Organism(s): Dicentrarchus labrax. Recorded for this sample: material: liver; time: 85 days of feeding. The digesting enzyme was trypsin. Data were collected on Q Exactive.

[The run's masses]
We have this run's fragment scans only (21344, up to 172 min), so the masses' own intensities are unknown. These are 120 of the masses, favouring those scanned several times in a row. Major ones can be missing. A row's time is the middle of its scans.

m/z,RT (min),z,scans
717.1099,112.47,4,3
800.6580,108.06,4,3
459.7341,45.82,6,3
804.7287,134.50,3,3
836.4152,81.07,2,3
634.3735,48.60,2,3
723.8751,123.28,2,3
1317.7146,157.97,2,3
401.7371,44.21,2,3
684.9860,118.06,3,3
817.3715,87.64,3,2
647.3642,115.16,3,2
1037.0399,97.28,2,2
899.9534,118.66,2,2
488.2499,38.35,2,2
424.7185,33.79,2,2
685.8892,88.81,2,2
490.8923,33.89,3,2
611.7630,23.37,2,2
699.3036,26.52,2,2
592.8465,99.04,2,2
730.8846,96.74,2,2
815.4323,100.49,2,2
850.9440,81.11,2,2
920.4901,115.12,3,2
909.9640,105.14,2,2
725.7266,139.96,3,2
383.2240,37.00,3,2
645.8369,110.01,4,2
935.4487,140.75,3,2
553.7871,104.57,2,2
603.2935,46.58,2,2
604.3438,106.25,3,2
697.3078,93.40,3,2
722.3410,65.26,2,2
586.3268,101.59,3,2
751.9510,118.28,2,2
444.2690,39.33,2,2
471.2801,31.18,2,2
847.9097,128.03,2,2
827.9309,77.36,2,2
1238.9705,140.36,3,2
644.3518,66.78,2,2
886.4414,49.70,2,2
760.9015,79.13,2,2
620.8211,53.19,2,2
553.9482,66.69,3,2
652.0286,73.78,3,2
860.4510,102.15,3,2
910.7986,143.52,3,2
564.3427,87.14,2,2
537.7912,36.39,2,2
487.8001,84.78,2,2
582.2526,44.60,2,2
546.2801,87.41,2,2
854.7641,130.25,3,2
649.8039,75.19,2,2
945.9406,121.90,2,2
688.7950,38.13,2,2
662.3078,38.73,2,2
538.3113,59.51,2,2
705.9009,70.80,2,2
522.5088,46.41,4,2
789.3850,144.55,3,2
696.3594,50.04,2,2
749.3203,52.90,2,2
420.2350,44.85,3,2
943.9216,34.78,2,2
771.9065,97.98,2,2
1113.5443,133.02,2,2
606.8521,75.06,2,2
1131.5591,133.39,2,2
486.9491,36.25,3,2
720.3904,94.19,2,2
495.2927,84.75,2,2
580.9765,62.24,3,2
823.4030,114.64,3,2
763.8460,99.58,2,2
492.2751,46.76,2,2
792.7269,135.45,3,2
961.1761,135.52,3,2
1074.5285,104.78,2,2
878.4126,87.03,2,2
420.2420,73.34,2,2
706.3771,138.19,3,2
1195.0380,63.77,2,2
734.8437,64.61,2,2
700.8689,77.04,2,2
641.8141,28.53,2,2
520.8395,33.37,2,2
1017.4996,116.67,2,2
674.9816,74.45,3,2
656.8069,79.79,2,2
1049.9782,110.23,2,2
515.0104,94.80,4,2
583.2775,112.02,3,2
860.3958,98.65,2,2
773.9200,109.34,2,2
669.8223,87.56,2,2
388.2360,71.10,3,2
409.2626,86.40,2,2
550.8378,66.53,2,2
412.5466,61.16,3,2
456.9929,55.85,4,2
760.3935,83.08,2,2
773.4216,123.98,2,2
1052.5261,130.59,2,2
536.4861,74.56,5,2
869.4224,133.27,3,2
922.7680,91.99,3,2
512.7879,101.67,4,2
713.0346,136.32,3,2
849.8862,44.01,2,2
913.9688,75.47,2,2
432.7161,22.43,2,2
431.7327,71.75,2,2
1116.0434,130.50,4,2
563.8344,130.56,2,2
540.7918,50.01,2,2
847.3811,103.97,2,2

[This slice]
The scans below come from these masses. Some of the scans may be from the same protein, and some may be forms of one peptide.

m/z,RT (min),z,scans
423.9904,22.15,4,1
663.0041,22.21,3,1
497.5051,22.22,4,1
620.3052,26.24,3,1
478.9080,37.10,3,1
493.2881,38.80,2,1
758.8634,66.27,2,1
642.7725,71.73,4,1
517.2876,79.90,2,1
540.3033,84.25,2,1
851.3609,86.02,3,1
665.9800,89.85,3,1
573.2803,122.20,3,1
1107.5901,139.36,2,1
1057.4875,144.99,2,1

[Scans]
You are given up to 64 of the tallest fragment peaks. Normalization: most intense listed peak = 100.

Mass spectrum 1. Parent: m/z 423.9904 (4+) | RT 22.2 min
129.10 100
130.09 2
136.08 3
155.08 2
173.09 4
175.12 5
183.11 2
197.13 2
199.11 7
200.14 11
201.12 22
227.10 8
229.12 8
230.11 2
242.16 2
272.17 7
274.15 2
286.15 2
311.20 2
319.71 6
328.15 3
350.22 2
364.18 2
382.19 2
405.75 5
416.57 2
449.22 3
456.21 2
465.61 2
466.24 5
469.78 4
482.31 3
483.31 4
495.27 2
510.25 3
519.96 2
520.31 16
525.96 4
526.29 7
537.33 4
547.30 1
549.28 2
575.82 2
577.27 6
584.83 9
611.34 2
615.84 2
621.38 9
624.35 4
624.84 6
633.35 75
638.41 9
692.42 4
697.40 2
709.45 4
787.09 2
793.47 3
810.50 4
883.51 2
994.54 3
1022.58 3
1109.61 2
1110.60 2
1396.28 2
Matched peaks: y1 at 175.12 | y2 at 272.17 | y5 at 638.41 | y5²⁺ at 319.71 | y6 at 709.45 | y7 at 810.50 | y7²⁺ at 405.75 | y8²⁺ at 469.78 | y9²⁺ at 520.31 | y10²⁺ at 584.83 | y11²⁺ at 633.35 | y12²⁺ at 697.40 | b2 at 229.12 | y5-NH3 at 621.38 | y5-NH3²⁺ at 311.20 | y6-NH3 at 692.42 | y7-NH3 at 793.47 | y9-NH3 at 1022.58 | y10-H2O²⁺ at 575.82 | y11-H2O²⁺ at 624.35 | y11-NH3²⁺ at 624.84 | a2 at 201.12 | internal TA-H2O at 155.08 | internal TA at 173.09 | internal PE-CO at 199.11 | internal AK at 200.14 | internal PE at 227.10 | internal TQ at 230.11 | internal PET at 328.15 | internal PETQ at 456.21
Possible peptides:
- VEAKPETQTAPLRPR (99%)
Protein: G3BP stress granule assembly factor 2a (g3bp2a, A0A8C4F6K2)

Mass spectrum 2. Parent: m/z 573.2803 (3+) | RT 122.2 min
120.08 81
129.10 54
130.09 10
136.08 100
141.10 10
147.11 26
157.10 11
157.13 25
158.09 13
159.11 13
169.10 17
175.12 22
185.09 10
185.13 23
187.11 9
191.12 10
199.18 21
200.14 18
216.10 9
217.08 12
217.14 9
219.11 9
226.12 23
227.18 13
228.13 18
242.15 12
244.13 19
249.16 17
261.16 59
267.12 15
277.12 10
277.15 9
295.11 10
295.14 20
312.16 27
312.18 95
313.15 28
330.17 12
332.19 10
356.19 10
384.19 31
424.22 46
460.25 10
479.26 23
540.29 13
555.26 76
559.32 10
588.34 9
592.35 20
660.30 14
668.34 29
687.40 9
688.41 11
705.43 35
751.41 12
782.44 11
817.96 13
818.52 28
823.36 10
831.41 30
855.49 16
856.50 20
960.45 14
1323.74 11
Matched peaks: y1 at 147.11 | y2 at 261.16 | y3 at 424.22 | y4 at 555.26 | y5 at 668.34 | y6 at 831.41 | y7 at 960.45 | b3 at 228.13 | y1-H2O at 129.10 | y1-NH3 at 130.09 | y2-NH3 at 244.13 | a3 at 200.14 | internal PSQ-H2O at 295.14 | internal PSQ at 313.15 | internal PSQA at 384.19 | internal PSQAFE at 660.30 | immonium F at 120.08 | immonium Y at 136.08
Possible peptides:
- GGLPSQAFEYIMYNK (99%)
Protein: Pro-cathepsin H (A0A8C4F813)

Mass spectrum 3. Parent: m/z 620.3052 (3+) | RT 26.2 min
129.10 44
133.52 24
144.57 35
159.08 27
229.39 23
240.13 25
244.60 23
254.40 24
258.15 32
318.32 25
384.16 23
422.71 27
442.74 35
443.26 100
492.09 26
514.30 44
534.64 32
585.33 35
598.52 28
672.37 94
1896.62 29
Matched peaks: y4 at 443.26 | y5 at 514.30 | y6 at 585.33 | y7 at 672.37 | y1-H2O at 129.10 | y2-NH3 at 258.15 | internal TG at 159.08 | internal AAP at 240.13
Possible peptides:
- ETGEVKAEDEVSAAPAQK (60%)
Protein: Coatomer subunit beta (copb1, A0A8C4H7M8), if the peptide is right

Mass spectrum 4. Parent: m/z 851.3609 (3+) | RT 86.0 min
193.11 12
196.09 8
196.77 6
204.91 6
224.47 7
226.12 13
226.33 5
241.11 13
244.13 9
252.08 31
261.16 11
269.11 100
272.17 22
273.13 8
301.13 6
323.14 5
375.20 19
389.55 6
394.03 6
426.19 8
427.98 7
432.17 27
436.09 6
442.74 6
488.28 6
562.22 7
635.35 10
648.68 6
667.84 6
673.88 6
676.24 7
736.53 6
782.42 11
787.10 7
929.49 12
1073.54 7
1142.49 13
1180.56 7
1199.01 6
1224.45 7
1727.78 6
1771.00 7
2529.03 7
Matched peaks: y2 at 261.16 | y3 at 375.20 | y4 at 488.28 | y5 at 635.35 | y6 at 782.42 | y7 at 929.49 | y18²⁺ at 1142.49 | b2 at 269.11 | b3 at 432.17 | b5 at 676.24 | y2-NH3 at 244.13 | y9-NH3 at 1180.56 | a2 at 241.11 | internal HY-CO at 273.13 | internal HY at 301.13 | internal MFF at 426.19
Possible peptides:
- MHYEDNPTDHDHMFFFLNNK (90%)
Protein: Hemopexin (Wap65, A1YTM9)

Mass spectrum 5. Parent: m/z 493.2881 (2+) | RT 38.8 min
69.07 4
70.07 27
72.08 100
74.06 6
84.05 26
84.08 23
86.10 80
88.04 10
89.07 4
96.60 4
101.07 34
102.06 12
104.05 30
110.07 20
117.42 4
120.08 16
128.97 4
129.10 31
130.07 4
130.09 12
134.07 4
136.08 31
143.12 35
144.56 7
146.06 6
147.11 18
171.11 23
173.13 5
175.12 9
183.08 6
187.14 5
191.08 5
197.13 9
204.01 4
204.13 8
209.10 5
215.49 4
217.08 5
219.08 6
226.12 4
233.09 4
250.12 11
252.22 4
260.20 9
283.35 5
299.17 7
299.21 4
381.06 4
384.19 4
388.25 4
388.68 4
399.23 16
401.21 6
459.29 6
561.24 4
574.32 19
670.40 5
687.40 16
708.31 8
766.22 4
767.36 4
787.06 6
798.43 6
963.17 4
Matched peaks: y1 at 147.11 | y2 at 260.20 | y3 at 388.25 | y4 at 459.29 | y5 at 574.32 | y6 at 687.40 | b2 at 171.11 | b3 at 299.17 | y1-H2O at 129.10 | y1-NH3 at 130.09 | y7-NH3 at 798.43 | y7-H2O²⁺ at 399.23 | a2 at 143.12 | immonium V at 72.08 | immonium Q-NH3 at 84.05 | immonium K-NH3 at 84.08 | immonium L/I at 86.10 | immonium D at 88.04 | immonium Q at 101.07
Possible peptides:
- VAQLDAQLK (99%)
Protein: Early endosome antigen 1 (eea1, A0A8C4NWS6)

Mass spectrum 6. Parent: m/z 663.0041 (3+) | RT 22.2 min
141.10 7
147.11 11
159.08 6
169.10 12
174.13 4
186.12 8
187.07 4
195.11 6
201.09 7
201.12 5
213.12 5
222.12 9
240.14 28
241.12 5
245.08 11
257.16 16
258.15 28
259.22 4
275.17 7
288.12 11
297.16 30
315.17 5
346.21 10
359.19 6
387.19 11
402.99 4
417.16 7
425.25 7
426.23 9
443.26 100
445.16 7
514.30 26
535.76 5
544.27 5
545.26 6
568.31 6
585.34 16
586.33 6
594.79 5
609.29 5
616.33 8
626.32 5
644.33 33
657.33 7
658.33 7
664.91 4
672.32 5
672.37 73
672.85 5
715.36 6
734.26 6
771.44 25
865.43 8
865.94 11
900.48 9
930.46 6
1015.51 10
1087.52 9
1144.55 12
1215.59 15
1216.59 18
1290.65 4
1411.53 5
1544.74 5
Matched peaks: y1 at 147.11 | y2 at 275.17 | y3 at 346.21 | y4 at 443.26 | y5 at 514.30 | y6 at 585.34 | y7 at 672.37 | y8 at 771.44 | y9 at 900.48 | y10 at 1015.51 | y11 at 1144.55 | y12 at 1215.59 | y17²⁺ at 865.43 | b2 at 258.15 | b3 at 359.19 | b5 at 545.26 | b6 at 644.33 | b10 at 1087.52 | b10²⁺ at 544.27 | b12²⁺ at 658.33 | b15 at 1544.74 | y2-H2O at 257.16 | y4-H2O at 425.25 | y4-NH3 at 426.23 | y6-NH3 at 568.31 | b2-H2O at 240.14 | b2-NH3 at 241.12 | b6-H2O at 626.32 | b10-NH3²⁺ at 535.76 | a6 at 616.33 | parent-NH3³⁺ at 657.33 | internal AP-CO at 141.10 | internal TG at 159.08 | internal AP at 169.10 | internal GE at 187.07 | internal AE at 201.09 | internal ED at 245.08 | internal ETG at 288.12 | internal PAQ at 297.16 | internal TGEV at 387.19 | internal ETGE at 417.16 | internal AEDE at 445.16 | y17²⁺ iso1 at 865.94 | y12 iso1 at 1216.59
Possible peptides:
- KETGEVKAEDEVSAAPAQK (99%)
Protein: Coatomer subunit beta (copb1, A0A8C4H7M8)

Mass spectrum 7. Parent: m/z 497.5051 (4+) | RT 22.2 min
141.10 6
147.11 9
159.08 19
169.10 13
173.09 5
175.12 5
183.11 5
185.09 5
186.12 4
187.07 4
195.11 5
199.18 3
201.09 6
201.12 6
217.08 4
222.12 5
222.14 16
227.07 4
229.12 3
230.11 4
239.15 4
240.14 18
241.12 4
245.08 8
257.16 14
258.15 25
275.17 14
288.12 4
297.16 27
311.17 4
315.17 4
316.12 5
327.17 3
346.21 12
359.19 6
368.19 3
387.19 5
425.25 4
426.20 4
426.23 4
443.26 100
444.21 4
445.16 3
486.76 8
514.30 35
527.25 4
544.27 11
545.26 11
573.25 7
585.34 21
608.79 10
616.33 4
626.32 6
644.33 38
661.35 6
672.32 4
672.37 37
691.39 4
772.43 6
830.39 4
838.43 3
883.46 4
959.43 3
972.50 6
Same neutral mass as scan 6, in a different charge state and at about the same time. The peaks in common include scan 6's b10²⁺, y1, y2, y3, y4, y5, y6 and y7.
Matched peaks: y1 at 147.11 | y2 at 275.17 | y3 at 346.21 | y4 at 443.26 | y4²⁺ at 222.14 | y5 at 514.30 | y6 at 585.34 | y7 at 672.37 | b2 at 258.15 | b3 at 359.19 | b5 at 545.26 | b6 at 644.33 | b7 at 772.43 | b9 at 972.50 | b9²⁺ at 486.76 | b10²⁺ at 544.27 | b11²⁺ at 608.79 | y2-H2O at 257.16 | y4-H2O at 425.25 | y4-NH3 at 426.23 | y9-NH3 at 883.46 | b2-H2O at 240.14 | b2-NH3 at 241.12 | b5-H2O at 527.25 | b6-H2O at 626.32 | a6 at 616.33 | internal AP-CO at 141.10 | internal TG at 159.08 | internal AP at 169.10 | internal AE-CO at 173.09 | internal GE at 187.07 | internal AE at 201.09 | internal EV-CO at 201.12 | internal ED-CO at 217.08 | internal ED-H2O at 227.07 | internal EV at 229.12 | internal SAA at 230.11 | internal ED at 245.08 | internal ETG at 288.12 | internal PAQ at 297.16 | internal AAPA at 311.17 | internal AED at 316.12 | internal SAAP at 327.17 | internal APAQ at 368.19 | internal TGEV at 387.19 | internal KAED at 444.21 | internal AEDE at 445.16
Possible peptides:
- KETGEVKAEDEVSAAPAQK (99%)
Protein: Coatomer subunit beta (copb1, A0A8C4H7M8)

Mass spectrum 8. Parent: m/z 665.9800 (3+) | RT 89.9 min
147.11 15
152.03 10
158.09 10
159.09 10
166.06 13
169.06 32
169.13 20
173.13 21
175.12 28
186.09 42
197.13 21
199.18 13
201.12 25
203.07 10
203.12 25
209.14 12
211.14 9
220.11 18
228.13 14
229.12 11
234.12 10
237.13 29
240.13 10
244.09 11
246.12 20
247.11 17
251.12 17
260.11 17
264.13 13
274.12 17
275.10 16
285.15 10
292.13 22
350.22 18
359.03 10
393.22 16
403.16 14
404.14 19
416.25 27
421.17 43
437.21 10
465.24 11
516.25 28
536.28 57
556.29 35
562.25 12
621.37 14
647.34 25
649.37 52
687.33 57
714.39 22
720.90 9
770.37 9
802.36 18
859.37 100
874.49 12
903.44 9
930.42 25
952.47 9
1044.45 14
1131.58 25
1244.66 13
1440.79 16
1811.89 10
Matched peaks: y1 at 175.12 | y3 at 393.22 | y4 at 556.29 | y5 at 687.33 | y6 at 802.36 | y7 at 859.37 | y8 at 930.42 | y9 at 1044.45 | b2 at 237.13 | b3 at 350.22 | b4 at 465.24 | b5 at 536.28 | b6 at 649.37 | b9 at 952.47 | y1-NH3 at 158.09 | a2 at 209.14 | a6 at 621.37 | internal AGN[Deamidated] at 244.09 | internal HLDA at 437.21
Possible peptides:
- VHLDAITSDNAGN[Deamidated]MYAFR (99%)
Protein: Hemopexin (Wap65, A1YTM9)

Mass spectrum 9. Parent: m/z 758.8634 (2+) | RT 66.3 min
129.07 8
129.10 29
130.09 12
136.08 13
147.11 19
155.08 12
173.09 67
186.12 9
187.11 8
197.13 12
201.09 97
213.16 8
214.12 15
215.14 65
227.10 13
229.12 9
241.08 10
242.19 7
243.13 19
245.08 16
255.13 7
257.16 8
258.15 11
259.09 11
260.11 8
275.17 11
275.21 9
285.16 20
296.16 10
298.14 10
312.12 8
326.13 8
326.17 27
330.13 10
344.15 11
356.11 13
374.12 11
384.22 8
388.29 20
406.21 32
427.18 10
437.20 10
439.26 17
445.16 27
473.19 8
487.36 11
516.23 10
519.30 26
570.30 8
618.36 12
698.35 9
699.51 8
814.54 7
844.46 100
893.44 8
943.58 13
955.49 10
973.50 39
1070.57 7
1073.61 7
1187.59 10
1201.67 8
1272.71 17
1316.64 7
Matched peaks: y1 at 147.11 | y2 at 275.17 | y3 at 406.21 | y4 at 519.30 | y5 at 618.36 | y7 at 844.46 | y8 at 973.50 | y10 at 1187.59 | y11 at 1316.64 | b2 at 201.09 | b3 at 330.13 | b4 at 445.16 | y1-H2O at 129.10 | y1-NH3 at 130.09 | y2-H2O at 257.16 | y2-NH3 at 258.15 | y8-H2O at 955.49 | b3-H2O at 312.12 | a2 at 173.09 | internal VI at 213.16 | internal EP at 227.10 | internal VE at 229.12 | internal EE-H2O at 241.08 | internal ED at 245.08 | internal EE at 259.09 | internal MQ at 260.11 | internal EDV-H2O at 326.13 | internal VEP at 326.17 | internal EDV at 344.15 | internal EED-H2O at 356.11 | internal EED at 374.12 | internal PEVI at 439.26 | internal EEDV at 473.19 | internal PEVIM at 570.30 | internal PEVIMQ at 698.35
Possible peptides:
- AEEDVEPEVIMQK (99%)
Protein: Drebrin-like b (dbnlb, A0A8C4GRD0)

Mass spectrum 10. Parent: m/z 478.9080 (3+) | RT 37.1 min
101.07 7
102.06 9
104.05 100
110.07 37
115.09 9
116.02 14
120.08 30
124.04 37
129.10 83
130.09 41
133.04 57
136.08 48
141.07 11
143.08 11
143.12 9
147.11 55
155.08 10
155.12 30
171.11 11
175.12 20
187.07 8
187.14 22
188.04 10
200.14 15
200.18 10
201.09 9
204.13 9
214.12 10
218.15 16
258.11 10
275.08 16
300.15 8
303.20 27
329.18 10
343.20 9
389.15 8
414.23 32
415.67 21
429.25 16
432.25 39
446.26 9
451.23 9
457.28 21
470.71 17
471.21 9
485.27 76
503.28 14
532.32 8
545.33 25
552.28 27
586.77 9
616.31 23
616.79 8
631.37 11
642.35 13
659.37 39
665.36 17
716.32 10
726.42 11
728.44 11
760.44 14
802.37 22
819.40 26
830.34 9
Matched peaks: y1 at 147.11 | y3 at 303.20 | y4 at 432.25 | y5 at 545.33 | y6 at 659.37 | y7 at 819.40 | b3 at 343.20 | b4 at 414.23 | b5 at 485.27 | b6 at 616.31 | y1-H2O at 129.10 | y1-NH3 at 130.09 | y6-NH3 at 642.35 | a2 at 200.18 | a5 at 457.28 | internal DAA at 258.11 | internal IEG at 300.15 | internal DAAM at 389.15 | immonium E at 102.06 | immonium M at 104.05 | immonium C(cam) at 133.04
Possible peptides:
- KVDAAMC[Carbamidomethyl]NIEGVK (99%)
Protein: Hemopexin (Wap65, A1YTM9)

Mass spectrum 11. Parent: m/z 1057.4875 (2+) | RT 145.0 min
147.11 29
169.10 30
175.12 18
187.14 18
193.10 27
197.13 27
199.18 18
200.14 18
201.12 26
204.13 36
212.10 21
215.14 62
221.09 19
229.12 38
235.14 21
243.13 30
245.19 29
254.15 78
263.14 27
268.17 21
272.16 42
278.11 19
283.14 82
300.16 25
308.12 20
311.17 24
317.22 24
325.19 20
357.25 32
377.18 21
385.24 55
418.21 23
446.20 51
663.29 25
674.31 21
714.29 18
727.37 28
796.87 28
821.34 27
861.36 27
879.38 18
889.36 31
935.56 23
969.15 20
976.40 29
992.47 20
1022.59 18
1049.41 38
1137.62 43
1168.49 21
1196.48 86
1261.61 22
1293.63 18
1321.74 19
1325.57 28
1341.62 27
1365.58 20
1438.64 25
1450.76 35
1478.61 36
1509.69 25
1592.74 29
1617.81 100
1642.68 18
Matched peaks: y2 at 245.19 | b2 at 221.09 | b3 at 308.12 | b7 at 714.29 | b8 at 861.36 | b10 at 1049.41 | b11 at 1196.48 | b14 at 1478.61 | b15²⁺ at 821.34 | a2 at 193.10 | a11 at 1168.49
Possible peptides:
- GYSPDGHFGMFPANYVELI (99%)
Protein: Drebrin-like b (dbnlb, A0A8C4GRD0)

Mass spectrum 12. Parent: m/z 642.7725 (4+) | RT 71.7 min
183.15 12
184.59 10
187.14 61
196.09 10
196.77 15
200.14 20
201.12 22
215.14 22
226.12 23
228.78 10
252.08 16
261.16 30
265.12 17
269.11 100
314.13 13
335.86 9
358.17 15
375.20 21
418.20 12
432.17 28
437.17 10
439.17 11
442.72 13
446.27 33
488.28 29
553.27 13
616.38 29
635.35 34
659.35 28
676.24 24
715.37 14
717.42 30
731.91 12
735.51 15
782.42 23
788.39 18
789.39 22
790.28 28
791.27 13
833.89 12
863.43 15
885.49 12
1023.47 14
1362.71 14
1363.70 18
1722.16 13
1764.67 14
Compared with scan 4, this peptide measures about 16.00 Da heavier. The peaks in common include that scan's b2, b3, b5, y2, y3, y4, y5 and y6.
Matched peaks: y2 at 261.16 | y3 at 375.20 | y4 at 488.28 | y5 at 635.35 | y6 at 782.42 | b2 at 269.11 | b3 at 432.17 | b5 at 676.24 | b6 at 790.28 | y3-NH3 at 358.17 | internal PTD at 314.13
Possible peptides:
- MHYEDNPTDHDHM[Oxidation]FFFLNNK (90%)
Protein: Hemopexin (Wap65, A1YTM9)
Probable co-eluting peptide: TLEQHNWNIEAAVQDR, 3+, precursor 641.98. Ions: b2 at 215.14 | y3 at 418.20 | y6 at 659.35 | y7 at 788.39 | b8 at 1023.47

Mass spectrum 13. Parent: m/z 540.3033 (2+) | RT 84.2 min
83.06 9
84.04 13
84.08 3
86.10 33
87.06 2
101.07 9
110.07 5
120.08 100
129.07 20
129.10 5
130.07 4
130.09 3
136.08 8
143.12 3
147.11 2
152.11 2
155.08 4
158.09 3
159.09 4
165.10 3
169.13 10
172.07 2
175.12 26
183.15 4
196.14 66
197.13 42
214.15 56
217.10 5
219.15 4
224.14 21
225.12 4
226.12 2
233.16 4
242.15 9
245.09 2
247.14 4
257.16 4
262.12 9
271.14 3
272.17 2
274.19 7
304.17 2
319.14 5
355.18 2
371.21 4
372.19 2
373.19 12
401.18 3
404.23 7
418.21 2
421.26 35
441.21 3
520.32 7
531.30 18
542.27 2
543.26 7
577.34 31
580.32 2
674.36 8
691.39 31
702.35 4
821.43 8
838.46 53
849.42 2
Matched peaks: y1 at 175.12 | y2 at 274.19 | y3 at 421.26 | y4 at 520.32 | y5 at 577.34 | y6 at 691.39 | y7 at 838.46 | b2 at 242.15 | y1-NH3 at 158.09 | y2-NH3 at 257.16 | y3-NH3 at 404.23 | y6-NH3 at 674.36 | y7-NH3 at 821.43 | b2-H2O at 224.14 | b2-NH3 at 225.12 | b3-H2O at 371.21 | b3-NH3 at 372.19 | b5-H2O at 542.27 | b5-NH3 at 543.26 | a1 at 101.07 | a2 at 214.15 | parent-H2O²⁺ at 531.30 | internal NG at 172.07 | internal VF-CO at 219.15 | internal VF at 247.14 | internal FN at 262.12 | internal NGV at 271.14 | internal GVF at 304.17 | internal FNG at 319.14 | internal FNGV at 418.21 | immonium Q-NH3 at 84.04 | immonium L/I at 86.10 | immonium N at 87.06 | immonium F at 120.08
Possible peptides:
- QIFNGVFVR (99%)
Protein: Large ribosomal subunit protein uL30 (RL7, E6ZIM6)

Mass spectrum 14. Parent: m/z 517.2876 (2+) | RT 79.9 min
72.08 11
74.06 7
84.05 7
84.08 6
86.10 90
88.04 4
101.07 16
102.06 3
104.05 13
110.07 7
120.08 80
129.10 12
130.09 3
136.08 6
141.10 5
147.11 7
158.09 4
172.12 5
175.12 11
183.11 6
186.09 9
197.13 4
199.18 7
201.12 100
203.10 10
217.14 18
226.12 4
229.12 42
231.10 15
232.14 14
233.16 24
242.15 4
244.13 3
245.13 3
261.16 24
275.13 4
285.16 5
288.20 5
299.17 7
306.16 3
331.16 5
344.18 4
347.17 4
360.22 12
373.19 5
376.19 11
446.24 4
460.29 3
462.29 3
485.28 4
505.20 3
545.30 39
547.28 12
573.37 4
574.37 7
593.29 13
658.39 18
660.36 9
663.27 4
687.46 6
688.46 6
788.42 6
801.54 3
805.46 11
Matched peaks: y1 at 147.11 | y2 at 261.16 | y3 at 360.22 | y5 at 545.30 | y6 at 658.39 | y7 at 805.46 | b2 at 229.12 | b3 at 376.19 | y1-H2O at 129.10 | y1-NH3 at 130.09 | y2-NH3 at 244.13 | y7-NH3 at 788.42 | a1 at 88.04 | a2 at 201.12 | internal GQ-CO at 158.09 | internal GQ at 186.09 | internal GQV at 285.16 | internal LGQ at 299.17 | internal FLGQ at 446.24 | immonium V at 72.08 | immonium Q-NH3 at 84.05 | immonium K-NH3 at 84.08 | immonium L/I at 86.10 | immonium Q at 101.07 | immonium F at 120.08
Possible peptides:
- DLFLGQVNK (99%)
Protein: Complex I assembly factor ACAD9, mitochondrial (acad9, A0A8C4E509)

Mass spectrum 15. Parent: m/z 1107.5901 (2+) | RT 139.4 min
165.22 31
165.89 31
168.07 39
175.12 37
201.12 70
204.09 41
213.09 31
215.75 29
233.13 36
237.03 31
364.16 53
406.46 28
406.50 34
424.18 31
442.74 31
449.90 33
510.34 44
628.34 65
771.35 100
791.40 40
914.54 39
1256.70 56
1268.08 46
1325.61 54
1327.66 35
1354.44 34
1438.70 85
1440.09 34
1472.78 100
Matched peaks: y4 at 510.34 | y7 at 914.54 | y10 at 1256.70 | y12 at 1472.78 | b2 at 201.12
Possible peptides:
- VTVNTNITDLNDYLQHILK (90%)
Protein: Coatomer subunit beta (copb1, A0A8C4H7M8)

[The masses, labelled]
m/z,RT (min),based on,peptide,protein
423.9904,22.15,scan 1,VEAKPETQTAPLRPR,g3bp2a
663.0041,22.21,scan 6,KETGEVKAEDEVSAAPAQK,copb1
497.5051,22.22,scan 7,KETGEVKAEDEVSAAPAQK,copb1
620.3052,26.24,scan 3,ETGEVKAEDEVSAAPAQK (uncertain),"copb1, if the peptide is right"
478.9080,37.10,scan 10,KVDAAMC[Carbamidomethyl]NIEGVK,Wap65
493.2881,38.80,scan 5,VAQLDAQLK,eea1
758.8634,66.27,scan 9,AEEDVEPEVIMQK,dbnlb
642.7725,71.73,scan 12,MHYEDNPTDHDHM[Oxidation]FFFLNNK,Wap65
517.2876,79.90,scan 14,DLFLGQVNK,acad9
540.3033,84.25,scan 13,QIFNGVFVR,RL7
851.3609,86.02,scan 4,MHYEDNPTDHDHMFFFLNNK,Wap65
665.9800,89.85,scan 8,VHLDAITSDNAGN[Deamidated]MYAFR,Wap65
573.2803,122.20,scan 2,GGLPSQAFEYIMYNK,Pro-cathepsin H (A0A8C4F813)
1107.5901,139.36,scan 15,VTVNTNITDLNDYLQHILK,copb1
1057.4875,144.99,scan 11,GYSPDGHFGMFPANYVELI,dbnlb

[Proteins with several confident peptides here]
- Scans 4, 8, 10 and 12: 3 peptides of Hemopexin (Wap65, A1YTM9). These scans cover residues 88-107, 241-258 and 378-390 of its 427 residues.
- Scans 6, 7 and 15: 2 peptides of Coatomer subunit beta (copb1, A0A8C4H7M8). These scans cover residues 495-513 and 853-871 of its 953 residues. Scan 3 may belong here too.
- Scans 9 and 11: 2 peptides of Drebrin-like b (dbnlb, A0A8C4GRD0). These scans cover residues 119-131 and 464-482 of its 482 residues.